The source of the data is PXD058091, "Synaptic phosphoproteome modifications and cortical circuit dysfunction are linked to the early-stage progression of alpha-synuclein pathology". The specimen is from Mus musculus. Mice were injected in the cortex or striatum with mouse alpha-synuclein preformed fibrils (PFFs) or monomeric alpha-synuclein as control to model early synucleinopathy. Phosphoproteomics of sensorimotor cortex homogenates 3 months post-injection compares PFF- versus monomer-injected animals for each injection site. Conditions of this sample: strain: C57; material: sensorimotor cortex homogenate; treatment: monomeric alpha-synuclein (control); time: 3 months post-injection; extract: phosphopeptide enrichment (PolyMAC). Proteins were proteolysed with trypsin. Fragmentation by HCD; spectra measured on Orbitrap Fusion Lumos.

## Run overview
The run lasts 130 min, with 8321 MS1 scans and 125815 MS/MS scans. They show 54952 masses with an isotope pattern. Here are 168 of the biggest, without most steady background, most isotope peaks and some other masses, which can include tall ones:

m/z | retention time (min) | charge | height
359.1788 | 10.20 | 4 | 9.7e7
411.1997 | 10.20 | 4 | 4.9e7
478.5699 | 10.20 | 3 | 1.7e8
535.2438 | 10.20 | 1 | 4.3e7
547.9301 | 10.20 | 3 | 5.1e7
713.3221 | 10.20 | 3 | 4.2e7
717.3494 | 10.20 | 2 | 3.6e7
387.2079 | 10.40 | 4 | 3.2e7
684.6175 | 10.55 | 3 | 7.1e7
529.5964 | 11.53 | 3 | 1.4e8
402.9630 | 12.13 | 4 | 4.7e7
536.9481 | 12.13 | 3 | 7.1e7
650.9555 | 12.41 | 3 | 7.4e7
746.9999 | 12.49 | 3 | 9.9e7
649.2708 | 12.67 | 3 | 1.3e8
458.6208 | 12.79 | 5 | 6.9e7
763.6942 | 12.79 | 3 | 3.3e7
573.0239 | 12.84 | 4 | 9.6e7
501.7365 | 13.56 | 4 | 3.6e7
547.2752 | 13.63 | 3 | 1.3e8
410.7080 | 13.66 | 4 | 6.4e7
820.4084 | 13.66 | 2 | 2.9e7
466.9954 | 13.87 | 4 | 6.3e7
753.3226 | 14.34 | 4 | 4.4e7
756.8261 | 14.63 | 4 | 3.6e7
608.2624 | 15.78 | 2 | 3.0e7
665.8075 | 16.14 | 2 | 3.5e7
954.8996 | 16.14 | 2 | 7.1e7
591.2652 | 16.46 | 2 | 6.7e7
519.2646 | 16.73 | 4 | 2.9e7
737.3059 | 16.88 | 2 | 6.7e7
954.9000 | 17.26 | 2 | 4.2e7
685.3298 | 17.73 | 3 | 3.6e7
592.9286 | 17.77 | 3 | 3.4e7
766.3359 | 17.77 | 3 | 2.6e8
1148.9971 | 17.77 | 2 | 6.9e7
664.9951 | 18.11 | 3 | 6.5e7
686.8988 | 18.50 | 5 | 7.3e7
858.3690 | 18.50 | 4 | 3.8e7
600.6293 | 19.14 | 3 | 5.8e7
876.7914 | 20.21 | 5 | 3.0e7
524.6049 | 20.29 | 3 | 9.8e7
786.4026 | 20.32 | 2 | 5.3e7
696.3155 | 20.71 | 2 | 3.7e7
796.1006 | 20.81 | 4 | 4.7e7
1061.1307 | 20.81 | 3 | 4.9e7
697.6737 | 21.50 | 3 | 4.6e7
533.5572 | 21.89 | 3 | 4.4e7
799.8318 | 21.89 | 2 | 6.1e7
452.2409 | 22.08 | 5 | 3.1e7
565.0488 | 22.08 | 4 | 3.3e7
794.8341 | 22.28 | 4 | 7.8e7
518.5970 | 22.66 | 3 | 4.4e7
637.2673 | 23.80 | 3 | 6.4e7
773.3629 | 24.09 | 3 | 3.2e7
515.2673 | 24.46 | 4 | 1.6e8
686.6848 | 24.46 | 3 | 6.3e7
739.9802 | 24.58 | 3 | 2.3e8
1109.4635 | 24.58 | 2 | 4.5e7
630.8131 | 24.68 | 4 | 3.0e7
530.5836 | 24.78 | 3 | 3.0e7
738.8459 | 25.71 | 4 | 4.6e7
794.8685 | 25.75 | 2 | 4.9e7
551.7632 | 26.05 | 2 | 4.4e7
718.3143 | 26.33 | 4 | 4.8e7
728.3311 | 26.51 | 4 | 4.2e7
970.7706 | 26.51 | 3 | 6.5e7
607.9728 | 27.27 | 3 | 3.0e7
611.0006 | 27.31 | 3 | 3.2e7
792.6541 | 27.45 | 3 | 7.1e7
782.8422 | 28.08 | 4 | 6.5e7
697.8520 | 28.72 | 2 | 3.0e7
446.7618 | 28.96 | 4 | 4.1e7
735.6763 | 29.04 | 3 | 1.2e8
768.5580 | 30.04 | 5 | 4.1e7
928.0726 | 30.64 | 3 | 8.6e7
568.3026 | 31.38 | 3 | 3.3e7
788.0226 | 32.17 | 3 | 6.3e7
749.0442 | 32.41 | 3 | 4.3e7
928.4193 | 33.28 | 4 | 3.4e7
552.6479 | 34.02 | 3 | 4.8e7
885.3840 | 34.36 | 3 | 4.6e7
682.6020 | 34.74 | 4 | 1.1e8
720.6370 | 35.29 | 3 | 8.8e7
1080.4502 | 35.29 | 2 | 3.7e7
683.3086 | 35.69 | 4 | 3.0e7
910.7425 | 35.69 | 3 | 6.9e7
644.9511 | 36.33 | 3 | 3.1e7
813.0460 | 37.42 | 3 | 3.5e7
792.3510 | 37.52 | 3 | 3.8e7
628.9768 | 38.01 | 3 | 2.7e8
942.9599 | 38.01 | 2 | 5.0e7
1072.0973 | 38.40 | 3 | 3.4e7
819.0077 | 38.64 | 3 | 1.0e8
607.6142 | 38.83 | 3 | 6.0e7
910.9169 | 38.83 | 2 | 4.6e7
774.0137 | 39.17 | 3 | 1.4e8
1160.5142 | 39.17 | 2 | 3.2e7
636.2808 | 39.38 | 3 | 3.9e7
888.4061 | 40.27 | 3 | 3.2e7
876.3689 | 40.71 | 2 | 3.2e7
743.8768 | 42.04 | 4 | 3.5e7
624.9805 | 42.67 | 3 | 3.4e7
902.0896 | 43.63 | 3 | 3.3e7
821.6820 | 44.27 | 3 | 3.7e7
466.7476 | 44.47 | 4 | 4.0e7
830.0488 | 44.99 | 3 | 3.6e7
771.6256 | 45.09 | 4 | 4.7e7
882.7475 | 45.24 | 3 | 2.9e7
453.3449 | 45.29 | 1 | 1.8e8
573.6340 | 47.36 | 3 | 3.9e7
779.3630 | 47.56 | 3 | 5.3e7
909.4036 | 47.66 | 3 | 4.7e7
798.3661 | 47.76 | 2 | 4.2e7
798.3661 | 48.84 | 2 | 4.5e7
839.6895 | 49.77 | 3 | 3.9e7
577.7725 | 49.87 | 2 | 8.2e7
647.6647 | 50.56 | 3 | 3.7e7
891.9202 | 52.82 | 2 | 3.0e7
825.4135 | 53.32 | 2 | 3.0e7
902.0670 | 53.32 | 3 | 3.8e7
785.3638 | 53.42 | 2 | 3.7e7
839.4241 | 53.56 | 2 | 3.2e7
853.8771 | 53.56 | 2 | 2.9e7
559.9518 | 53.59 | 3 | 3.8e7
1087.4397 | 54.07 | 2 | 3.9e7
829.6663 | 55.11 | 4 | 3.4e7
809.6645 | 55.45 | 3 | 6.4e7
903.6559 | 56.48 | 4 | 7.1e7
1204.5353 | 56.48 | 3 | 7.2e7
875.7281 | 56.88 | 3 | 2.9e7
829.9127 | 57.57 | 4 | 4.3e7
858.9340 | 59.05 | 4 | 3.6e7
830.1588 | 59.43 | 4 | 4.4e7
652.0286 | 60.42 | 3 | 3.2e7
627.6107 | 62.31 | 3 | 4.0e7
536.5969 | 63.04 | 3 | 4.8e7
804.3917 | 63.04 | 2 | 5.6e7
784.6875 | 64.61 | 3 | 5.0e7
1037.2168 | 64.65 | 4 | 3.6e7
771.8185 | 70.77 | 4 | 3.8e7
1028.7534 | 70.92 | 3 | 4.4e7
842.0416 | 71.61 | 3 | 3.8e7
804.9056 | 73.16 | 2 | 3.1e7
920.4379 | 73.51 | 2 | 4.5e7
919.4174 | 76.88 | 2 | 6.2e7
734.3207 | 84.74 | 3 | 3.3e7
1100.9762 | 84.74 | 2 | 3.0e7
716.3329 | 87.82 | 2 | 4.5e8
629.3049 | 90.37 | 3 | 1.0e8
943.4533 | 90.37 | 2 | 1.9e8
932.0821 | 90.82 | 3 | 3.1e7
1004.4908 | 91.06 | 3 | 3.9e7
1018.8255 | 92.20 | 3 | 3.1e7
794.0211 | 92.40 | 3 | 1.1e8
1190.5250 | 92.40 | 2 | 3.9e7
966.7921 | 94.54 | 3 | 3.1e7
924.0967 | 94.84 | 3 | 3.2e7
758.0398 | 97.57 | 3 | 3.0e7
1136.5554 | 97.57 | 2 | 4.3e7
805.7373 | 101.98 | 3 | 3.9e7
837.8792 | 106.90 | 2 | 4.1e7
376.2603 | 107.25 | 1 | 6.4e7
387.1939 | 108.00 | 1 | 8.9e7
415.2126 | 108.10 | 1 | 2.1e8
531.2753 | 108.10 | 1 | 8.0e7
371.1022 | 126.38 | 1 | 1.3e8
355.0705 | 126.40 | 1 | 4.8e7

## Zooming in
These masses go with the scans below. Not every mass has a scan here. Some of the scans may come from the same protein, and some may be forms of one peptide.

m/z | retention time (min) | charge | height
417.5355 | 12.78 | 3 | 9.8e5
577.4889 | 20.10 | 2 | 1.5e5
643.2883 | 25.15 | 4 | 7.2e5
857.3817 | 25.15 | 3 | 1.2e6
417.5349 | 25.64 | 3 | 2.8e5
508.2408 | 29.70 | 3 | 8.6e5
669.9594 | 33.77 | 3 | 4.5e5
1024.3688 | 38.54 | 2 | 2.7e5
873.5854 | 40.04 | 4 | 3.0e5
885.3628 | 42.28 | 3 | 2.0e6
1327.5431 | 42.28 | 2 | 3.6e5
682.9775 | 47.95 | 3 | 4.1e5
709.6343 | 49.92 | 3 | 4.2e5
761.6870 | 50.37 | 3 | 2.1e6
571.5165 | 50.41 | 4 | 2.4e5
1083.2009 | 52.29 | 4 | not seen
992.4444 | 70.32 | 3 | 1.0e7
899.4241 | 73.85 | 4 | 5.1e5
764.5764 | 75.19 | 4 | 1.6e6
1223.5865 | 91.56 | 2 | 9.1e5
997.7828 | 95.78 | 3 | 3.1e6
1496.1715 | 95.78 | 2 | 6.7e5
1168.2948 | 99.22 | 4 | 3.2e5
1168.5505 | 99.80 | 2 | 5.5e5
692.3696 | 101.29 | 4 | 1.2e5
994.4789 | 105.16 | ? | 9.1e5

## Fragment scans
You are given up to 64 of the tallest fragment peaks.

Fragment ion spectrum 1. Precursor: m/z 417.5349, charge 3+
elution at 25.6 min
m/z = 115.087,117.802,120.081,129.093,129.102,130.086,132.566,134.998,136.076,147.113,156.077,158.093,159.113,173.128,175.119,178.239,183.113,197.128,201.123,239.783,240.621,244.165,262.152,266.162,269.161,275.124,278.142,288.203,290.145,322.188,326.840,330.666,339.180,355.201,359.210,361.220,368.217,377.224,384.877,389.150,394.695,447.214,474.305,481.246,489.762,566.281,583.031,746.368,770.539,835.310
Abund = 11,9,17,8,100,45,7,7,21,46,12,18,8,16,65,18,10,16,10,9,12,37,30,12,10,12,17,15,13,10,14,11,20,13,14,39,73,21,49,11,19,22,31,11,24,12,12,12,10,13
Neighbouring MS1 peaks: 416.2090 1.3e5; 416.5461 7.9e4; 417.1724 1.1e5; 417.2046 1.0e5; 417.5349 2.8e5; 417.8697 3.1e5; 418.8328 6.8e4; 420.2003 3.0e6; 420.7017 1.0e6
Assignment: KHSQT(+79.97)DLVSR - 80% / KHS(+79.97)QTDLVSR - 20%
Protein: Tumor protein p53-inducible protein 11 (Trp53i11, Q4QQM4)
Annotation, taking the likeliest candidate:
| m/z | ion |
|---|---|
| 158.093 | y1-NH3 |
| 175.119 | y1 |
| 262.152 | y2 |
| 266.162 | b2 |
| 361.220 | y3 |
| 384.877 | p-H3PO4³⁺ |
| 389.150 | b6²⁺ |
| 474.305 | y4 |

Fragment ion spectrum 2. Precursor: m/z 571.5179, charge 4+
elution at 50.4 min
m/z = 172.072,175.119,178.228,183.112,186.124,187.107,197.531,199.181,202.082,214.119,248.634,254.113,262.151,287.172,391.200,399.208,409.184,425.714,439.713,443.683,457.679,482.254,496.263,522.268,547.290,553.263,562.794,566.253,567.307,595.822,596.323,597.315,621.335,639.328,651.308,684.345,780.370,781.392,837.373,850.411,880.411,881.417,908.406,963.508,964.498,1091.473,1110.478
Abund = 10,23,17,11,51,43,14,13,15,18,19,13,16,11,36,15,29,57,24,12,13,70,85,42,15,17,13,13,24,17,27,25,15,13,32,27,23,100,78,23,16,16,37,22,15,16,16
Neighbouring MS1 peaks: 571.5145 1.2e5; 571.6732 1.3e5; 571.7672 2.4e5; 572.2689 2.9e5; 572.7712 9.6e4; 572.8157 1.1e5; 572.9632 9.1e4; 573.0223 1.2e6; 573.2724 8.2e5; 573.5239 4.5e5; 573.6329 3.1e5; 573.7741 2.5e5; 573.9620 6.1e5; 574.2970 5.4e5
Assignment: DVGHLEEGASGGLLS(+79.97)PSTPHSR - 99%
Protein: 182 kDa tankyrase-1-binding protein (Tnks1bp1, P58871)
Annotation:
| m/z | ion |
|---|---|
| 175.119 | y1 |
| 187.107 | a2 |
| 202.082 | internal-SGG |
| 248.634 | y4²⁺ |
| 254.113 | b3-H2O |
| 262.151 | y2 |
| 391.200 | y7²⁺ |
| 399.208 | y3 |
| 409.184 | b4 |
| 425.714 | y8-H3PO4²⁺ |
| 482.254 | y9-H3PO4²⁺ |
| 496.263 | y4 |
| 522.268 | b5 |
| 567.307 | y11-H3PO4²⁺ |
| 595.822 | y12-H3PO4²⁺ |
| 597.315 | y5 |
| 639.328 | y13-H3PO4²⁺ |
| 651.308 | b6 |
| 684.345 | y6 |
| 781.392 | y7 |
| 837.373 | b8 |
| 850.411 | y8-H3PO4 |
| 880.411 | a9 |
| 881.417 | a9 isotope |
| 908.406 | b9 |
| 963.508 | y9-H3PO4 |
| 1091.473 | b12-H2O |

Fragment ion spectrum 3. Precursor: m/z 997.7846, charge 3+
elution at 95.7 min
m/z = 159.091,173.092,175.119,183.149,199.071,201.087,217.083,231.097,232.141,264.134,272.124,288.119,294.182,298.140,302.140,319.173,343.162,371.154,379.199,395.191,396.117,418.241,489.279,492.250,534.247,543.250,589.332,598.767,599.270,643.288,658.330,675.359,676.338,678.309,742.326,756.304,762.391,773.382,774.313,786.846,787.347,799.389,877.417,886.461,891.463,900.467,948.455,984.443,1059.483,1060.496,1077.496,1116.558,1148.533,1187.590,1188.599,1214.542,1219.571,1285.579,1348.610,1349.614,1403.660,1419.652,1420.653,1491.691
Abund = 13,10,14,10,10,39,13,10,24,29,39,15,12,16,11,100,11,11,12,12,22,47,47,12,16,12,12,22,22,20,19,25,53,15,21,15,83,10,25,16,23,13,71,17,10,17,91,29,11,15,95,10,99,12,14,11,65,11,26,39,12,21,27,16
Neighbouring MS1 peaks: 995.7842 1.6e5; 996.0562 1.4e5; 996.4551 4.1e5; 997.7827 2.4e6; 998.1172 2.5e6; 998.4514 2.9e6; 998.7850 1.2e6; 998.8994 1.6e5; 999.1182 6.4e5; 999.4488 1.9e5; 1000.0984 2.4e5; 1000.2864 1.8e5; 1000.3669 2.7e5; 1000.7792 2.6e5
Assignment: LDS(+79.97)PPPSPITEASEAAEAAEADSWAVSGR - 98%
Protein: 182 kDa tankyrase-1-binding protein (Tnks1bp1, P58871)
Annotation:
| m/z | ion |
|---|---|
| 159.091 | immonium W |
| 173.092 | internal-EA-CO |
| 175.119 | y1 |
| 199.071 | internal-SE-H2O |
| 201.087 | internal-EA |
| 217.083 | internal-SE |
| 231.097 | internal-TE |
| 232.141 | y2 |
| 272.124 | internal-EAA |
| 288.119 | internal-EAS |
| 298.140 | b3-H3PO4 |
| 319.173 | y3 |
| 343.162 | internal-AAEA |
| 379.199 | internal-PPPS |
| 395.191 | b4-H3PO4 |
| 396.117 | b3 |
| 418.241 | y4 |
| 489.279 | y5 |
| 492.250 | b5-H3PO4 |
| 589.332 | internal-PPPSPI |
| 658.330 | y6-NH3 |
| 675.359 | y6 |
| 676.338 | b7-H3PO4 |
| 756.304 | b7-H2O |
| 762.391 | y7 |
| 773.382 | b8-H3PO4 |
| 774.313 | b7 |
| 877.417 | y8 |
| 886.461 | b9-H3PO4 |
| 948.455 | y9 |
| 984.443 | b9 |
| 1059.483 | y10-H2O |
| 1077.496 | y10 |
| 1116.558 | b11-H3PO4 |
| 1148.533 | y11 |
| 1187.590 | b12-H3PO4 |
| 1188.599 | b12-H3PO4 isotope |
| 1214.542 | b11 |
| 1219.571 | y12 |
| 1285.579 | b12 |
| 1348.610 | y13 |
| 1349.614 | y13 isotope |
| 1403.660 | b14-H3PO4 |
| 1419.652 | y14 |
| 1420.653 | y14 isotope |

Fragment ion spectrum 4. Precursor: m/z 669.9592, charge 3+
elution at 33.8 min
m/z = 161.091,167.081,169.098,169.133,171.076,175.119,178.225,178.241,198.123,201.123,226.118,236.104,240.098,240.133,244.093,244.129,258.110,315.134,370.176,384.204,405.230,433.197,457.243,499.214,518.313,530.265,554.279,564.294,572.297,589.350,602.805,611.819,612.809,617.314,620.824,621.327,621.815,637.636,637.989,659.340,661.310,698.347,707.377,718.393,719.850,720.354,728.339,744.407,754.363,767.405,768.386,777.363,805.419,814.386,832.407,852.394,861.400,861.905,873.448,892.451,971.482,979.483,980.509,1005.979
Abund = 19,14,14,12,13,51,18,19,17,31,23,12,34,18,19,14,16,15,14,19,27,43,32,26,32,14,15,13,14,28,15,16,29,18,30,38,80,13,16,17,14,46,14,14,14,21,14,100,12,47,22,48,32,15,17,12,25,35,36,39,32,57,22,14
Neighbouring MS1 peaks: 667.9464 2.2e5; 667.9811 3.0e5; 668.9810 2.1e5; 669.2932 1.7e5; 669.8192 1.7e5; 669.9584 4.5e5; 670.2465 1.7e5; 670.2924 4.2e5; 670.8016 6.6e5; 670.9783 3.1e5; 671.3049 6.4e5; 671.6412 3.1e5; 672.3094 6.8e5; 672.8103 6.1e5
Assignment: ST(+79.97)SVDDTDKSSSEAIMVR - 35% / S(+79.97)TSVDDTDKSSSEAIMVR - 30% / STS(+79.97)VDDTDKSSSEAIMVR - 30%
Protein: Cordon-bleu protein-like 1 (Cobll1, Q3UMF0)
Annotation, taking the likeliest candidate:
| m/z | ion |
|---|---|
| 171.076 | b2-H3PO4 |
| 175.119 | y1 |
| 258.110 | b3-H3PO4 |
| 405.230 | y3 |
| 518.313 | y4 |
| 589.350 | y5 |
| 602.805 | y11-H2O²⁺ |
| 611.819 | y11²⁺ |
| 718.393 | y6 |
| 719.850 | y13²⁺ |
| 720.354 | y13²⁺ isotope |
| 777.363 | y14²⁺ |
| 805.419 | y7 |
| 861.400 | y16-H2O²⁺ |
| 861.905 | y16-NH3²⁺ |
| 892.451 | y8 |
| 979.483 | y9 |

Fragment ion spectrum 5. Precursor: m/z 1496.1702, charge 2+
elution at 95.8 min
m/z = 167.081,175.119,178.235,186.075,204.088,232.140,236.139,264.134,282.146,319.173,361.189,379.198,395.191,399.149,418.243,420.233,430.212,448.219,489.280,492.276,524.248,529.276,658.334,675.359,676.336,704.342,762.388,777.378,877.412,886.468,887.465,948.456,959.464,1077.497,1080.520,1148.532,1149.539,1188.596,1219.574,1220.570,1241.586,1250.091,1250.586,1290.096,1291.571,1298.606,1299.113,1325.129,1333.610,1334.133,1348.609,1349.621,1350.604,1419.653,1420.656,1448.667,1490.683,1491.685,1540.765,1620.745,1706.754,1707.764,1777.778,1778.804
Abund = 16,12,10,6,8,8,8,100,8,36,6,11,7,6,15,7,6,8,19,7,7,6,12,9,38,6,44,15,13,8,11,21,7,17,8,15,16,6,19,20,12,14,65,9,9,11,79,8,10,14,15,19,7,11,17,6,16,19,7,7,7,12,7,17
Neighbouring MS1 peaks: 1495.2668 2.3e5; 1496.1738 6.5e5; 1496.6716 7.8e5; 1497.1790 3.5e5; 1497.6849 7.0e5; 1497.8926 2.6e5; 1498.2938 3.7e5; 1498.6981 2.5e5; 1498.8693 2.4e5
The same neutral mass as scan 3, at another charge and at about the same time. The peaks in common include scan 3's y7, y8, y9, y10, y11, y12, y13 and y14.
Assignment: LDS(+79.97)PPPSPITEASEAAEAAEADSWAVSGR - 80% / LDSPPPS(+79.97)PITEASEAAEAAEADSWAVSGR - 15%
Protein: 182 kDa tankyrase-1-binding protein (Tnks1bp1, P58871)
Annotation, taking the likeliest candidate:
| m/z | ion |
|---|---|
| 175.119 | y1 |
| 232.140 | y2 |
| 264.134 | internal-PPS-H2O |
| 282.146 | internal-PPS |
| 319.173 | y3 |
| 379.198 | internal-PPPS |
| 395.191 | b4-H3PO4 |
| 418.243 | y4 |
| 489.280 | y5 |
| 658.334 | y6-NH3 |
| 675.359 | y6 |
| 676.336 | b7-H3PO4 |
| 762.388 | y7 |
| 877.412 | y8 |
| 886.468 | b9-H3PO4 |
| 948.456 | y9 |
| 1077.497 | y10 |
| 1148.532 | y11 |
| 1149.539 | y11 isotope |
| 1219.574 | y12 |
| 1220.570 | y12 isotope |
| 1241.586 | y25-NH3²⁺ |
| 1250.091 | y25²⁺ |
| 1290.096 | y26-NH3²⁺ |
| 1298.606 | y26²⁺ |
| 1348.609 | y13 |
| 1349.621 | y13 isotope |
| 1419.653 | y14 |
| 1420.656 | y14 isotope |
| 1490.683 | y15 |
| 1491.685 | y15 isotope |
| 1706.754 | y17 |
| 1707.764 | y17 isotope |
| 1777.778 | y18 |

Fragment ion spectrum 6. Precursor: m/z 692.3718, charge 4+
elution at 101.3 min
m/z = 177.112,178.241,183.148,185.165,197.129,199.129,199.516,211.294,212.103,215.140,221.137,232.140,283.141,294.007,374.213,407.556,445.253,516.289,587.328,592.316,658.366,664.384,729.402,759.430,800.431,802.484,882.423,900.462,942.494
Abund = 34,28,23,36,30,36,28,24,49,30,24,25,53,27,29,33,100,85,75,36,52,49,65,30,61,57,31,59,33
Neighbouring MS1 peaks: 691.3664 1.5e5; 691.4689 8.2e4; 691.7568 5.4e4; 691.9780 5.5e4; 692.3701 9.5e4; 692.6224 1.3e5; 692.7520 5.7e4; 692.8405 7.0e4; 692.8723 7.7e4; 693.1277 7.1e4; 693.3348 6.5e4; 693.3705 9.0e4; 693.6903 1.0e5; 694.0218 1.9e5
Assignment: ETS(+79.97)LLAVPGALSPLAIPNAAAAAAAAAAGR - 60% / ET(+79.97)SLLAVPGALSPLAIPNAAAAAAAAAAGR - 20% / ETSLLAVPGALS(+79.97)PLAIPNAAAAAAAAAAGR - 10%
Protein: Polypyrimidine tract-binding protein 2 (Ptbp2, Q91Z31)
Annotation, taking the likeliest candidate:
| m/z | ion |
|---|---|
| 197.129 | internal-VP |
| 212.103 | internal-PN |
| 232.140 | y2 |
| 283.141 | internal-PNA |
| 374.213 | y4 |
| 445.253 | y5 |
| 516.289 | y6 |
| 587.328 | y7 |
| 658.366 | y8 |
| 729.402 | y9 |
| 800.431 | y10 |
| 942.494 | y12 |

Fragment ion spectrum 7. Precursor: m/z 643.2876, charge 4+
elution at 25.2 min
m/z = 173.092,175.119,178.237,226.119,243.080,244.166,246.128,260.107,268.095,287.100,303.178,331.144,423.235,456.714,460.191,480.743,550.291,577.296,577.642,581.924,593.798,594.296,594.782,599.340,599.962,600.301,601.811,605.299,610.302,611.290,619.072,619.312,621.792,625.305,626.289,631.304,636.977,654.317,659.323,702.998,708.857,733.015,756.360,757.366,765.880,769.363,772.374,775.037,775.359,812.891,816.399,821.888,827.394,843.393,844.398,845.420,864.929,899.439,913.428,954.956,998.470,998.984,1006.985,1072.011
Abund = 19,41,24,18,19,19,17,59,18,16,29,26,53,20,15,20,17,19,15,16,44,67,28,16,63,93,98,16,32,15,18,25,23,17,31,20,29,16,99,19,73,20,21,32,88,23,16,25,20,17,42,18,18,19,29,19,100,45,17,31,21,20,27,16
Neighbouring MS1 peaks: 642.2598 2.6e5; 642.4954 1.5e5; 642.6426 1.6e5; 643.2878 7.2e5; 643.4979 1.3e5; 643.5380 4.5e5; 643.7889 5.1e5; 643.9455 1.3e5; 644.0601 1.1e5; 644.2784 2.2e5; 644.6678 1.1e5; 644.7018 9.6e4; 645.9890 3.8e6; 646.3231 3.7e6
Assignment: MQAESQS(+79.97)PTNVDLEDKEREQR - 98%
Protein: 182 kDa tankyrase-1-binding protein (Tnks1bp1, P58871)
Annotation:
| m/z | ion |
|---|---|
| 175.119 | y1 |
| 243.080 | b2-NH3 |
| 260.107 | b2 |
| 303.178 | y2 |
| 331.144 | b3 |
| 423.235 | y6²⁺ |
| 460.191 | b4 |
| 480.743 | y7²⁺ |
| 601.811 | y9²⁺ |
| 659.323 | y10²⁺ |
| 708.857 | y11²⁺ |
| 757.366 | y12-NH3²⁺ |
| 765.880 | y12²⁺ |
| 816.399 | y13²⁺ |
| 864.929 | y14²⁺ |
| 899.439 | y15-H3PO4²⁺ |
| 1006.985 | y17-H3PO4²⁺ |

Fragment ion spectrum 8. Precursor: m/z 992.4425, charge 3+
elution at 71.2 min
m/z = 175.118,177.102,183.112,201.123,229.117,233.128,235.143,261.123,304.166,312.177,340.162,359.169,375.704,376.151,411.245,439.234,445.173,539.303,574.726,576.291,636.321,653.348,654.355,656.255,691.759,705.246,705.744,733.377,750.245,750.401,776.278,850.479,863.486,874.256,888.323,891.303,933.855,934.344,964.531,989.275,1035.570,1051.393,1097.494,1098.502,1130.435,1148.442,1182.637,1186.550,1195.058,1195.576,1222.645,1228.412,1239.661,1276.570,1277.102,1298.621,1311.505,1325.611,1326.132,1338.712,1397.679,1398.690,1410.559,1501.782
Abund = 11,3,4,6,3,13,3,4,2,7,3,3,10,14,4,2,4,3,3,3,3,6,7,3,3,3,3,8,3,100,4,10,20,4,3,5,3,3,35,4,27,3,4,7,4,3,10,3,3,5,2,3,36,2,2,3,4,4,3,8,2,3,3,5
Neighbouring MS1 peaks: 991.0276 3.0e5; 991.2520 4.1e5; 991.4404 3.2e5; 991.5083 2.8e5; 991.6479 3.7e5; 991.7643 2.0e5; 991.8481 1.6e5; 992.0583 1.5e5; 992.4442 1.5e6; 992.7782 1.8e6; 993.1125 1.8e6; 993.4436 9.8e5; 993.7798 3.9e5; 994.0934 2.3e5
Assignment: LDPYDS(+79.97)SEDDKEYVGFATLPNQVHR - 60% / LDPYDSS(+79.97)EDDKEYVGFATLPNQVHR - 40%
Protein: Septin-4 (Septin4, P28661)
Annotation, taking the likeliest candidate:
| m/z | ion |
|---|---|
| 175.118 | y1 |
| 201.123 | a2 |
| 229.117 | b2 |
| 233.128 | internal-PY-CO |
| 261.123 | internal-PY |
| 304.166 | internal-VGF |
| 312.177 | y2 |
| 340.162 | internal-PNQ |
| 375.704 | y6²⁺ |
| 376.151 | internal-DPY |
| 411.245 | y3 |
| 539.303 | y4 |
| 576.291 | internal-PNQVH |
| 636.321 | y5-NH3 |
| 653.348 | y5 |
| 733.377 | y6-NH3 |
| 750.401 | y6 |
| 863.486 | y7 |
| 964.531 | y8 |
| 1035.570 | y9 |
| 1182.637 | y10 |
| 1195.058 | y21-H3PO4²⁺ |
| 1222.645 | y11-NH3 |
| 1239.661 | y11 |
| 1276.570 | y22-H3PO4²⁺ |
| 1338.712 | y12 |
| 1501.782 | y13 |

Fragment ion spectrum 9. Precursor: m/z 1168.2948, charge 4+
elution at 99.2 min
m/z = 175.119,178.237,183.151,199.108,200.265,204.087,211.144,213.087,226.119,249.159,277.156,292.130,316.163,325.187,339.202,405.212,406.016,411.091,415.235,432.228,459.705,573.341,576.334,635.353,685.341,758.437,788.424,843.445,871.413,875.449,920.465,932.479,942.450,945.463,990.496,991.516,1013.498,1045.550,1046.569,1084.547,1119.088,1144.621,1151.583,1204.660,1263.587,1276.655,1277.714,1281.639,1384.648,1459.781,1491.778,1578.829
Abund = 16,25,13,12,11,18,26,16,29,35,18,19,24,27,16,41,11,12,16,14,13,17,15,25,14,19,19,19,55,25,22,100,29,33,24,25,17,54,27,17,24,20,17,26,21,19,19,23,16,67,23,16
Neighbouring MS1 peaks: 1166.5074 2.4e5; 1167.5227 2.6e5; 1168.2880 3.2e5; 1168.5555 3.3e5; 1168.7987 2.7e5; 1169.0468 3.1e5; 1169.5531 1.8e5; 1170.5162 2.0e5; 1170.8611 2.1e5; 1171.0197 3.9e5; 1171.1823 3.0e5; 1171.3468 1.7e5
Assignment: IYQFPDC(+57.02)DSDEDEDFKLQDQALKES(+79.97)IPFAVIGSNTVVEAR at M+1 - 45% / IYQFPDC(+57.02)DS(+79.97)DEDEDFKLQDQALKESIPFAVIGSNTVVEAR at M+1 - 45%
Protein: Septin-4 (Septin4, P28661)
Annotation, taking the likeliest candidate:
| m/z | ion |
|---|---|
| 175.119 | y1 |
| 249.159 | a2 |
| 277.156 | b2 |
| 316.163 | internal-PFA |
| 405.212 | b3 |
| 415.235 | internal-PFAV |
| 573.341 | y5 |
| 788.424 | y7 |
| 875.449 | y8 |
| 932.479 | y9 |
| 990.496 | y18-NH3²⁺ |
| 1045.550 | y10 |
| 1144.621 | y11 |
| 1276.655 | y23²⁺ |
| 1459.781 | y14 |

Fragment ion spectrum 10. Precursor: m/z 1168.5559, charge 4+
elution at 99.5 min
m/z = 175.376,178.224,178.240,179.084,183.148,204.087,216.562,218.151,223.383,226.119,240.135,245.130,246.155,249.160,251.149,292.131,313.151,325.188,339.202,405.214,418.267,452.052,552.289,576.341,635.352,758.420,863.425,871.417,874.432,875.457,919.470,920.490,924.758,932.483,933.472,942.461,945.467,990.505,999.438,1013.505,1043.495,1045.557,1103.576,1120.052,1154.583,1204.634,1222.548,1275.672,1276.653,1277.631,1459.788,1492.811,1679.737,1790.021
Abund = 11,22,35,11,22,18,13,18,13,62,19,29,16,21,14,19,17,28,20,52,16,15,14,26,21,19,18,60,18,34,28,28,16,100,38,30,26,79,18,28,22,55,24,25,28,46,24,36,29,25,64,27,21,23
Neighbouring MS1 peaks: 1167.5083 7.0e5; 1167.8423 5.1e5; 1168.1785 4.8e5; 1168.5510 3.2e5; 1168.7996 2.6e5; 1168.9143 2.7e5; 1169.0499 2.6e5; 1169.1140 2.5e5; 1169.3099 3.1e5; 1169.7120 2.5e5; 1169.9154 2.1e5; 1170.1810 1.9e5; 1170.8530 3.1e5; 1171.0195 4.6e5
Assignment: IYQFPDC(+57.02)DSDEDEDFKLQDQALKES(+79.97)IPFAVIGSNTVVEAR at M+2 - 30% / IYQFPDC(+57.02)DS(+79.97)DEDEDFKLQDQALKESIPFAVIGSNTVVEAR at M+2 - 25%
Protein: Septin-4 (Septin4, P28661), if the peptide is right
Annotation, taking the likeliest candidate:
| m/z | ion |
|---|---|
| 246.155 | y2 |
| 249.160 | a2 |
| 405.214 | b3 |
| 552.289 | b4 |
| 875.457 | y8 |
| 932.483 | y9 |
| 990.505 | y18-NH3²⁺ |
| 1045.557 | y10 |
| 1276.653 | y23²⁺ |
| 1459.788 | y14 |

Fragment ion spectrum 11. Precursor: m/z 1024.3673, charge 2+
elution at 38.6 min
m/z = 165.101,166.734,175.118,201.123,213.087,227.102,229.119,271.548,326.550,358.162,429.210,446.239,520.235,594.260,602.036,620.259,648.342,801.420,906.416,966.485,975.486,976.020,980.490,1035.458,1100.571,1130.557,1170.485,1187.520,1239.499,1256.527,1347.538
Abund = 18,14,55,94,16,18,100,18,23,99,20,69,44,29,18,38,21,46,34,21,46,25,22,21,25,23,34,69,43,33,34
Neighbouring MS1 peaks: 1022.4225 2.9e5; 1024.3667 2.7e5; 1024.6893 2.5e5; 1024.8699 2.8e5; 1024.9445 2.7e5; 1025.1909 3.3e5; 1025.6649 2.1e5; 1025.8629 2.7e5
Assignment: DLEFC(+57.02)S(+79.97)T(+79.97)EEEKETDR - 99%
Protein: La-related protein 7 (Larp7, Q05CL8)
Annotation:
| m/z | ion |
|---|---|
| 175.118 | y1 |
| 201.123 | a2 |
| 229.119 | b2 |
| 358.162 | b3 |
| 520.235 | y4 |
| 906.416 | y7 |
| 1035.458 | y8 |

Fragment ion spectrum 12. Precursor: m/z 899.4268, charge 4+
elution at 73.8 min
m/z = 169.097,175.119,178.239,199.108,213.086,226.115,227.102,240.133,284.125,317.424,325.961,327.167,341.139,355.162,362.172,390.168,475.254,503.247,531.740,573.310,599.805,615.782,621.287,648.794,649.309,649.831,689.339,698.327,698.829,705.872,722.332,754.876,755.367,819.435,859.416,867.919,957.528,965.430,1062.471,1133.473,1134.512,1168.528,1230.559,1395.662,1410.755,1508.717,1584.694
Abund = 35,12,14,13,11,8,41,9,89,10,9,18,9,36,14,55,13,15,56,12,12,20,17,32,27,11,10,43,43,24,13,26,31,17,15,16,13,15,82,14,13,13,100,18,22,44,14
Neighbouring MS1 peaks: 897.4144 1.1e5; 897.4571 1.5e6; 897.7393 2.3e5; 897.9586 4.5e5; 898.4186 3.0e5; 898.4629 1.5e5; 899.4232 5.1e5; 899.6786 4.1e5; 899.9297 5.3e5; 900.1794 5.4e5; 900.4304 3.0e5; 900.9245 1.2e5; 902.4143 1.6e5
Assignment: SLHTAS(+79.97)PSHGIQVLPEYLPADAPAPDQTDSSGQK - 60% / SLHT(+79.97)ASPSHGIQVLPEYLPADAPAPDQTDSSGQK - 15% / S(+79.97)LHTASPSHGIQVLPEYLPADAPAPDQTDSSGQK - 10%
Protein: Membrane-associated guanylate kinase, WW and PDZ domain-containing protein 1 (Magi1, Q6RHR9)
Annotation, taking the likeliest candidate:
| m/z | ion |
|---|---|
| 169.097 | internal-PA |
| 199.108 | internal-PE-CO |
| 213.086 | internal-PD |
| 227.102 | internal-PE |
| 240.133 | internal-APA |
| 284.125 | internal-PAD |
| 355.162 | internal-PADA |
| 390.168 | internal-PEY |
| 531.740 | y10²⁺ |
| 599.805 | b12-H3PO4²⁺ |
| 615.782 | y12²⁺ |
| 621.287 | y6 |
| 648.794 | b12²⁺ |
| 698.327 | b13²⁺ |
| 698.829 | b13²⁺ isotope |
| 705.872 | b14-H3PO4²⁺ |
| 722.332 | y7 |
| 754.876 | b14²⁺ |
| 859.416 | b16-NH3²⁺ |
| 867.919 | b16²⁺ |
| 965.430 | y9 |
| 1062.471 | y10 |
| 1168.528 | b11 |
| 1230.559 | y12 |
| 1395.662 | b13 |
| 1410.755 | b14-H3PO4 |
| 1508.717 | b14 |
| 1584.694 | y16 |

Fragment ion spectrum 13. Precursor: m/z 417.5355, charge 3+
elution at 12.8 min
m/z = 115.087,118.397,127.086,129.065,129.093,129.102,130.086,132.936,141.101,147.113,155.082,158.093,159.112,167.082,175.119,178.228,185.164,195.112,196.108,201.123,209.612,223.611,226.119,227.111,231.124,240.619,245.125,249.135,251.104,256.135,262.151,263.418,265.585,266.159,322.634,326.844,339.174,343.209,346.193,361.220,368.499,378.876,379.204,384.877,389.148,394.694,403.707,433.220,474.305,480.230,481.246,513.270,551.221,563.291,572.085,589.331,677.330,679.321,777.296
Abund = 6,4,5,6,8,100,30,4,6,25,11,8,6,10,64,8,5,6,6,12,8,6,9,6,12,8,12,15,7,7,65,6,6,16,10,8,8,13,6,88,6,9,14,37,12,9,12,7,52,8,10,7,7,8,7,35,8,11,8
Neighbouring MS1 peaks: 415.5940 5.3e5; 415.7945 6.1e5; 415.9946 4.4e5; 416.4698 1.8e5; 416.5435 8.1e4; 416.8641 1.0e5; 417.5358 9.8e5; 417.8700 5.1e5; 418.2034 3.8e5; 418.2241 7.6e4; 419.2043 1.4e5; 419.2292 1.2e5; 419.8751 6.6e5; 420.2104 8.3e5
Assignment: KHS(+79.97)QTDLVSR - 75% / KHSQT(+79.97)DLVSR - 20%
Protein: Tumor protein p53-inducible protein 11 (Trp53i11, Q4QQM4)
Annotation, taking the likeliest candidate:
| m/z | ion |
|---|---|
| 158.093 | y1-NH3 |
| 175.119 | y1 |
| 245.125 | y2-NH3 |
| 249.135 | b2-NH3 |
| 262.151 | y2 |
| 266.159 | b2 |
| 322.634 | b5-H2O²⁺ |
| 343.209 | y3-H2O |
| 361.220 | y3 |
| 384.877 | p-H3PO4³⁺ |
| 389.148 | b6²⁺ |
| 474.305 | y4 |
| 589.331 | y5 |
| 679.321 | b6-H3PO4 |
| 777.296 | b6 |

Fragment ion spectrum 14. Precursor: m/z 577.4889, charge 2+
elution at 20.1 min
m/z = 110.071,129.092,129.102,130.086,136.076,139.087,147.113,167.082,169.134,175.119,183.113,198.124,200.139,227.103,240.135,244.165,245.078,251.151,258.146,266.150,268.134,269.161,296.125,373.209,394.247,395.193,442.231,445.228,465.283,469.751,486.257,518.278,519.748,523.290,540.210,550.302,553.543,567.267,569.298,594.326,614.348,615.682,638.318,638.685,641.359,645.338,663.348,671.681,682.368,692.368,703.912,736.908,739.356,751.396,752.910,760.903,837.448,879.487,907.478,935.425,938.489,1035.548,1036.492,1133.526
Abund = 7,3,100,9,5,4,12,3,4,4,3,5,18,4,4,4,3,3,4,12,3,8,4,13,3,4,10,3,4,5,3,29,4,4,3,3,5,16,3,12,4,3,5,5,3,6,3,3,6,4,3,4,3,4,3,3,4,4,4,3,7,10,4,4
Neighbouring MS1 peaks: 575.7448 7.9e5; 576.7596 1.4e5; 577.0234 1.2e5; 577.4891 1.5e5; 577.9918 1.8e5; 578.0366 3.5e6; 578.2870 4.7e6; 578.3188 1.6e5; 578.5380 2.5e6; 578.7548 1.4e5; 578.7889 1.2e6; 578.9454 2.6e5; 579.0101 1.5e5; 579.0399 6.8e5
Assignment: unidentified

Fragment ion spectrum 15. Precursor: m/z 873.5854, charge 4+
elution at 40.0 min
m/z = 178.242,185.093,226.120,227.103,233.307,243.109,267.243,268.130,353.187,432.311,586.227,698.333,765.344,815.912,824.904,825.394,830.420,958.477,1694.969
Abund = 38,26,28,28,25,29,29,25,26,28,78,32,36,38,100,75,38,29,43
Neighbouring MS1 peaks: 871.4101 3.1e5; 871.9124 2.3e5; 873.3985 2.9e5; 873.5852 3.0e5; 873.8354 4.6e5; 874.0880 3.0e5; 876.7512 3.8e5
Assignment: AQKENS(+79.97)MEEPEEMDSQDAETTNTTEPMDHS - 30% / AQKENSMEEPEEMDS(+79.97)QDAETTNTTEPMDHS - 5% / AQKENSMEEPEEMDSQDAETTNTT(+79.97)EPMDHS - 5% / AQKENSMEEPEEMDSQDAETTNT(+79.97)TEPMDHS - 5%
Protein: Deubiquitinating protein VCPIP1 (Vcpip1, Q8CDG3), if the peptide is right
Annotation, taking the likeliest candidate:
| m/z | ion |
|---|---|
| 243.109 | y2 |
| 586.227 | y5 |

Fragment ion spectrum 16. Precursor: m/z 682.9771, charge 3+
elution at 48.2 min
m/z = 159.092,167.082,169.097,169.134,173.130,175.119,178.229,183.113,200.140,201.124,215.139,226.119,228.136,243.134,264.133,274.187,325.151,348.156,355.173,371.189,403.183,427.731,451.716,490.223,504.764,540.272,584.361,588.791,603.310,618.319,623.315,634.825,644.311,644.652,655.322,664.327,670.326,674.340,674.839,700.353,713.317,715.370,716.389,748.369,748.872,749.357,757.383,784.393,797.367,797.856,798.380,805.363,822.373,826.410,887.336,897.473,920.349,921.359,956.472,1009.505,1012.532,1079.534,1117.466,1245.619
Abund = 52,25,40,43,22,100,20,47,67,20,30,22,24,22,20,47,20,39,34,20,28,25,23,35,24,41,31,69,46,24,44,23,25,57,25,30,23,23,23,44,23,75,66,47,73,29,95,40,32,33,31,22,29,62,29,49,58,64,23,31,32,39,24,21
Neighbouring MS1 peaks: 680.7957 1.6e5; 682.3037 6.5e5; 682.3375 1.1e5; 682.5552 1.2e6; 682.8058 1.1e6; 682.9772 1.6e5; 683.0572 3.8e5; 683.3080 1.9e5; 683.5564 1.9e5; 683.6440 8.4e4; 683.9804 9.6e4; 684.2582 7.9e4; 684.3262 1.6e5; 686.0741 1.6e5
Assignment: QVNSTSSPS(+79.97)PEHLLAEDR - 85%
Protein: Uracil phosphoribosyltransferase homolog (Uprt, B1AVZ0)
Annotation:
| m/z | ion |
|---|---|
| 175.119 | y1 |
| 200.140 | a2 |
| 228.136 | b2 |
| 325.151 | b3-NH3 |
| 490.223 | y4 |
| 540.272 | y9²⁺ |
| 603.310 | y5 |
| 623.315 | y11-H3PO4²⁺ |
| 716.389 | y6 |
| 1079.534 | y9 |
| 1245.619 | y11-H3PO4 |

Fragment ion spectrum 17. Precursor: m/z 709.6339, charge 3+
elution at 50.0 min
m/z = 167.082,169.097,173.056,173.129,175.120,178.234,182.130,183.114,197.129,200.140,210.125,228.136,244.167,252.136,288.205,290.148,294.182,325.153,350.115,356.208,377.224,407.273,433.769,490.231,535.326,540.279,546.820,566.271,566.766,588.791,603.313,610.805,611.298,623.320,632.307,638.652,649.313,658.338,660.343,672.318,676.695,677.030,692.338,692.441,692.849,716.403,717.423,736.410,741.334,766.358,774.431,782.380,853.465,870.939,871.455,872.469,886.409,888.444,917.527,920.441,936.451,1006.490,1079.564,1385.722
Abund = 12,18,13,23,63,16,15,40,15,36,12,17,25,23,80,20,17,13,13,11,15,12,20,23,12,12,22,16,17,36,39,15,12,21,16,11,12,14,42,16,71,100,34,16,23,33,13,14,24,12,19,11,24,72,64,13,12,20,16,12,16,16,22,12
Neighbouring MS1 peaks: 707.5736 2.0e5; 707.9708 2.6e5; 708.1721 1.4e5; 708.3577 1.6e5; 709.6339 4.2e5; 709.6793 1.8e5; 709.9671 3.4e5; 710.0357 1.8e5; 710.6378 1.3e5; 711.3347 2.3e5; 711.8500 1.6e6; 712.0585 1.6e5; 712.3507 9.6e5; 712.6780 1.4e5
Assignment: QVNSTSS(+79.97)PS(+79.97)PEHLLAEDR - 35% / QVNS(+79.97)TSSPS(+79.97)PEHLLAEDR - 25% / QVNST(+79.97)SSPS(+79.97)PEHLLAEDR - 20% / QVNSTS(+79.97)SPS(+79.97)PEHLLAEDR - 15%
Protein: Uracil phosphoribosyltransferase homolog (Uprt, B1AVZ0)
Annotation, taking the likeliest candidate:
| m/z | ion |
|---|---|
| 175.120 | y1 |
| 200.140 | a2 |
| 210.125 | b2-H2O |
| 228.136 | b2 |
| 290.148 | y2 |
| 325.153 | b3-NH3 |
| 490.231 | y4 |
| 540.279 | y9²⁺ |
| 603.313 | y5 |
| 623.320 | y11-H3PO4²⁺ |
| 672.318 | y11²⁺ |
| 716.403 | y6 |
| 853.465 | y7 |
| 1079.564 | y9 |

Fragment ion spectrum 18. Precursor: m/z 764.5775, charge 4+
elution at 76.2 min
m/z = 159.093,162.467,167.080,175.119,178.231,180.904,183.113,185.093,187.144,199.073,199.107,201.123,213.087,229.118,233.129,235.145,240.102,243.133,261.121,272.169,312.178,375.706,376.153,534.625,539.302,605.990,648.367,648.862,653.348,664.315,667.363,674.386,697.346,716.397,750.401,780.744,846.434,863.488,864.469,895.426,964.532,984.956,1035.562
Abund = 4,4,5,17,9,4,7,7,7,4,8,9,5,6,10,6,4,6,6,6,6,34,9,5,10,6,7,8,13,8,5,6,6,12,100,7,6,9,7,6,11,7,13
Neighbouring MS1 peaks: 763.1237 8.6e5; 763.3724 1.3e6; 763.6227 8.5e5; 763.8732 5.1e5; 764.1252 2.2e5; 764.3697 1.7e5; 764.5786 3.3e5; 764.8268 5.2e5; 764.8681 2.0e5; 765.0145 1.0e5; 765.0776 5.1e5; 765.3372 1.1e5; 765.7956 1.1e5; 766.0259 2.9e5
Assignment: LDPYDSS(+79.97)EDDKEY(+79.97)VGFATLPNQVHR - 25% / LDPYDS(+79.97)SEDDKEY(+79.97)VGFATLPNQVHR - 25% / LDPYDS(+79.97)S(+79.97)EDDKEYVGFATLPNQVHR - 20% / LDPY(+79.97)DSS(+79.97)EDDKEYVGFATLPNQVHR - 10%
Protein: Septin-4 (Septin4, P28661), if the peptide is right
Annotation, taking the likeliest candidate:
| m/z | ion |
|---|---|
| 175.119 | y1 |
| 185.093 | internal-DP-CO |
| 201.123 | a2 |
| 213.087 | internal-DP |
| 229.118 | b2 |
| 233.129 | internal-PY-CO |
| 261.121 | internal-PY |
| 312.178 | y2 |
| 375.706 | y6²⁺ |
| 376.153 | internal-DPY |
| 539.302 | y4 |
| 653.348 | y5 |
| 750.401 | y6 |
| 863.488 | y7 |
| 964.532 | y8 |
| 1035.562 | y9 |

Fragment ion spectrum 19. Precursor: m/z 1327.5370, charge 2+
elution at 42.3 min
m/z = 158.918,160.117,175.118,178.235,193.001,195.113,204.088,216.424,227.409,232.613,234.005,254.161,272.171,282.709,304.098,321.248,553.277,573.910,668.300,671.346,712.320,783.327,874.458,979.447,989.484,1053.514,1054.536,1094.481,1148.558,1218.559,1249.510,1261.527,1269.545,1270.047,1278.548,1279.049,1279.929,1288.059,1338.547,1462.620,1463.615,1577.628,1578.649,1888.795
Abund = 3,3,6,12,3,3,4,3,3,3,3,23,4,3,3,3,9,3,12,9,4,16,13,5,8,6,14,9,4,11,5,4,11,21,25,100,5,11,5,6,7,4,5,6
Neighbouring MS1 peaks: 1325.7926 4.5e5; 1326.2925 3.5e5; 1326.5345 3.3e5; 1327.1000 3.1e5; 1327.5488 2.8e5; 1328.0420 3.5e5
Assignment: RPSPDDDLT(+79.97)DEDNDDMQLQAQR - 99%
Protein: E3 ubiquitin-protein ligase NEDD4 (Nedd4, P46935)
Annotation:
| m/z | ion |
|---|---|
| 175.118 | y1 |
| 254.161 | b2 |
| 553.277 | b5 |
| 668.300 | b6 |
| 783.327 | b7 |
| 874.458 | y7 |
| 979.447 | b9-H3PO4 |
| 989.484 | y8 |
| 1094.481 | b10-H3PO4 |
| 1218.559 | y10 |
| 1278.548 | p-H3PO4²⁺ |
| 1338.547 | b12-H3PO4 |
| 1462.620 | y12 |
| 1463.615 | y12 isotope |
| 1577.628 | y13 |
| 1888.795 | y16-H3PO4 |

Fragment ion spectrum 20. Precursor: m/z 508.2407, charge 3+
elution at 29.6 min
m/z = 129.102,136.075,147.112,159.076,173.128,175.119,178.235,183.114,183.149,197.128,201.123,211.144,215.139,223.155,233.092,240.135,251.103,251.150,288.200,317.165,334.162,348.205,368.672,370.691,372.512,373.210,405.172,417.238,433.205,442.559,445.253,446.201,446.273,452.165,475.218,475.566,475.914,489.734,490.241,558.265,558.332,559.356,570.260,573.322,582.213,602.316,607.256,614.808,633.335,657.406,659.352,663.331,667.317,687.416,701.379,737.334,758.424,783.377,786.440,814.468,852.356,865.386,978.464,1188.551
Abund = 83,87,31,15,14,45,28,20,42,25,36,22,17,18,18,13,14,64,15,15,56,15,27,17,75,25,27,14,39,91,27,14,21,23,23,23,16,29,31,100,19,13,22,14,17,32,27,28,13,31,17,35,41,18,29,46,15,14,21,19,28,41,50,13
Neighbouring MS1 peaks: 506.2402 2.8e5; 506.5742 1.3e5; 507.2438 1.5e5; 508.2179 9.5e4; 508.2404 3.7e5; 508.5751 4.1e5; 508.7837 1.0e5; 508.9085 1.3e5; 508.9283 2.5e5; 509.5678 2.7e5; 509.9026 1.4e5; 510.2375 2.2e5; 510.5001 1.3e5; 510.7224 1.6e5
Assignment: VPLHLES(+79.97)PHEER - 99%
Protein: Diacylglycerol kinase eta (Dgkh, D3YXJ0)
Annotation:
| m/z | ion |
|---|---|
| 175.119 | y1 |
| 197.128 | b2 |
| 334.162 | y5²⁺ |
| 348.205 | internal-PLH |
| 368.672 | y6-H3PO4²⁺ |
| 405.172 | y9³⁺ |
| 433.205 | y3 |
| 475.218 | y11³⁺ |
| 489.734 | y8-H3PO4²⁺ |
| 490.241 | y8-H3PO4²⁺ isotope |
| 558.265 | y9-H3PO4²⁺ |
| 570.260 | y4 |
| 607.256 | y9²⁺ |
| 614.808 | y10-H3PO4²⁺ |
| 663.331 | y11-H3PO4²⁺ |
| 667.317 | y5 |
| 758.424 | b7-H3PO4 |
| 865.386 | y7-H3PO4 |
| 978.464 | y8-H3PO4 |

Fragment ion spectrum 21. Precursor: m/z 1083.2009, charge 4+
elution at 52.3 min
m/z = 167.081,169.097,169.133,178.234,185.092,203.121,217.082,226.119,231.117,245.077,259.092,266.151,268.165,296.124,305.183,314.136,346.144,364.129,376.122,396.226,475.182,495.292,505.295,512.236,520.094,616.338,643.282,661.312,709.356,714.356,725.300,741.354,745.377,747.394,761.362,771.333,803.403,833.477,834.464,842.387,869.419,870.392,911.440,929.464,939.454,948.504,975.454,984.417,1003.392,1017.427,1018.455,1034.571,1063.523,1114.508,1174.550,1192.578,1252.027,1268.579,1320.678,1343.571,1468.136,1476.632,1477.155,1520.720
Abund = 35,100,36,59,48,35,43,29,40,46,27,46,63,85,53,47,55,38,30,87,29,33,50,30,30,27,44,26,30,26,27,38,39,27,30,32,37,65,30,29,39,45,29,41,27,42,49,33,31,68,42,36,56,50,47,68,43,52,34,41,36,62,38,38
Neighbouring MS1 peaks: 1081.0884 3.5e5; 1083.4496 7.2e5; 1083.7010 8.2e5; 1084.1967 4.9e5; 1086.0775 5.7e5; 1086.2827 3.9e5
Assignment: VMDEPAVQPSEPVS(+79.97)PS(+79.97)C(+57.02)DYDTETDEAKEDDAKESLSAK - 25% / VMDEPAVQPSEPVS(+79.97)PSC(+57.02)DYDT(+79.97)ETDEAKEDDAKESLSAK - 20% / VMDEPAVQPSEPVS(+79.97)PSC(+57.02)DYDTET(+79.97)DEAKEDDAKESLSAK - 15% / VMDEPAVQPS(+79.97)EPVSPS(+79.97)C(+57.02)DYDTETDEAKEDDAKESLSAK - 5%
Protein: Diacylglycerol kinase eta (Dgkh, D3YXJ0), if the peptide is right
Annotation, taking the likeliest candidate:
| m/z | ion |
|---|---|
| 203.121 | a2 |
| 231.117 | b2 |
| 268.165 | internal-PAV |
| 296.124 | internal-PSE-H2O |
| 305.183 | y3 |
| 314.136 | internal-PSE |
| 346.144 | b3 |
| 364.129 | internal-PVS(+79.97) |
| 396.226 | internal-PAVQ |
| 475.182 | b4 |
| 505.295 | y5 |
| 616.338 | y6-H2O |
| 643.282 | b6 |
| 833.477 | y8 |
| 870.392 | b8 |
| 948.504 | y9 |
| 975.454 | y18-NH3²⁺ |
| 1063.523 | y10 |
| 1114.508 | y20-NH3²⁺ |
| 1174.550 | y11-H2O |
| 1192.578 | y11 |
| 1252.027 | y22-NH3²⁺ |
| 1320.678 | y12 |
| 1343.571 | y24-H3PO4²⁺ |
| 1476.632 | y26-H3PO4²⁺ |
| 1520.720 | y14 |

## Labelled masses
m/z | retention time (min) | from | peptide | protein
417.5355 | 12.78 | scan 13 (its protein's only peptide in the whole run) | KHS(+79.97)QTDLVSR (site uncertain) | Trp53i11 (rests on one peptide)
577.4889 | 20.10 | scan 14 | not assigned | -
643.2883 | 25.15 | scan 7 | MQAESQS(+79.97)PTNVDLEDKEREQR | Tnks1bp1
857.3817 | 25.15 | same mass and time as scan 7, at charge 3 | MQAESQS(+79.97)PTNVDLEDKEREQR | Tnks1bp1
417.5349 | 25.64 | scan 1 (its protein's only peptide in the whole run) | KHSQT(+79.97)DLVSR (site uncertain) | Trp53i11 (rests on one peptide)
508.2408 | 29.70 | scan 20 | VPLHLES(+79.97)PHEER | Dgkh
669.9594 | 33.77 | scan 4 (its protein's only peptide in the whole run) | ST(+79.97)SVDDTDKSSSEAIMVR (site uncertain) | Cobll1 (rests on one peptide)
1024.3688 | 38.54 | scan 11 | DLEFC(+57.02)S(+79.97)T(+79.97)EEEKETDR | Larp7
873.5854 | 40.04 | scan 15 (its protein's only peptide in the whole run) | AQKENS(+79.97)MEEPEEMDSQDAETTNTTEPMDHS (only a guess) | Vcpip1, if the peptide is right (rests on one peptide)
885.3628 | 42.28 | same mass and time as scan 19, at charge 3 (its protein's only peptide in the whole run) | RPSPDDDLT(+79.97)DEDNDDMQLQAQR | Nedd4 (rests on one peptide)
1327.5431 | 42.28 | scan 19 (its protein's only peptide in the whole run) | RPSPDDDLT(+79.97)DEDNDDMQLQAQR | Nedd4 (rests on one peptide)
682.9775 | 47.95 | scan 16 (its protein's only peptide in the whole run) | QVNSTSSPS(+79.97)PEHLLAEDR | Uprt (rests on one peptide)
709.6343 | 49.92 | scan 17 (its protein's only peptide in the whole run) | QVNSTSS(+79.97)PS(+79.97)PEHLLAEDR (site uncertain) | Uprt (rests on one peptide)
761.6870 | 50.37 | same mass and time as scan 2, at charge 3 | DVGHLEEGASGGLLS(+79.97)PSTPHSR | Tnks1bp1
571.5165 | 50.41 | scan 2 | DVGHLEEGASGGLLS(+79.97)PSTPHSR | Tnks1bp1
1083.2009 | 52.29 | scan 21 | VMDEPAVQPSEPVS(+79.97)PS(+79.97)C(+57.02)DYDTETDEAKEDDAKESLSAK (only a guess) | Dgkh, if the peptide is right
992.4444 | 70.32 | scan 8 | LDPYDS(+79.97)SEDDKEYVGFATLPNQVHR (site uncertain) | Septin4
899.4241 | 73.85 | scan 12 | SLHTAS(+79.97)PSHGIQVLPEYLPADAPAPDQTDSSGQK (site uncertain) | Magi1
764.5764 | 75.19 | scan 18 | LDPYDSS(+79.97)EDDKEY(+79.97)VGFATLPNQVHR (only a guess) | Septin4, if the peptide is right
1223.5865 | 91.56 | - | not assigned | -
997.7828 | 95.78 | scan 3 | LDS(+79.97)PPPSPITEASEAAEAAEADSWAVSGR | Tnks1bp1
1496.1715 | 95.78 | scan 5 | LDS(+79.97)PPPSPITEASEAAEAAEADSWAVSGR (site uncertain) | Tnks1bp1
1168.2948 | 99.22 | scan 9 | IYQFPDC(+57.02)DSDEDEDFKLQDQALKES(+79.97)IPFAVIGSNTVVEAR at M+1 (site uncertain) | Septin4
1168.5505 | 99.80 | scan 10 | IYQFPDC(+57.02)DSDEDEDFKLQDQALKES(+79.97)IPFAVIGSNTVVEAR at M+2 (only a guess) | Septin4, if the peptide is right
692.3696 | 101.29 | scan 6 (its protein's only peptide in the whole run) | ETS(+79.97)LLAVPGALSPLAIPNAAAAAAAAAAGR (site uncertain) | Ptbp2 (rests on one peptide)
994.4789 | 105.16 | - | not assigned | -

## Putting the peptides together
- Scans 2, 3, 5 and 7: 3 peptides of 182 kDa tankyrase-1-binding protein (Tnks1bp1, P58871). These scans cover residues 494-522, 1008-1029 and 1057-1077 of its 1720 residues.
- Scans 8 and 9: 2 peptides of Septin-4 (Septin4, P28661). These scans cover residues 112-136 and 317-356 of its 478 residues. Scans 10 and 18 may belong here too.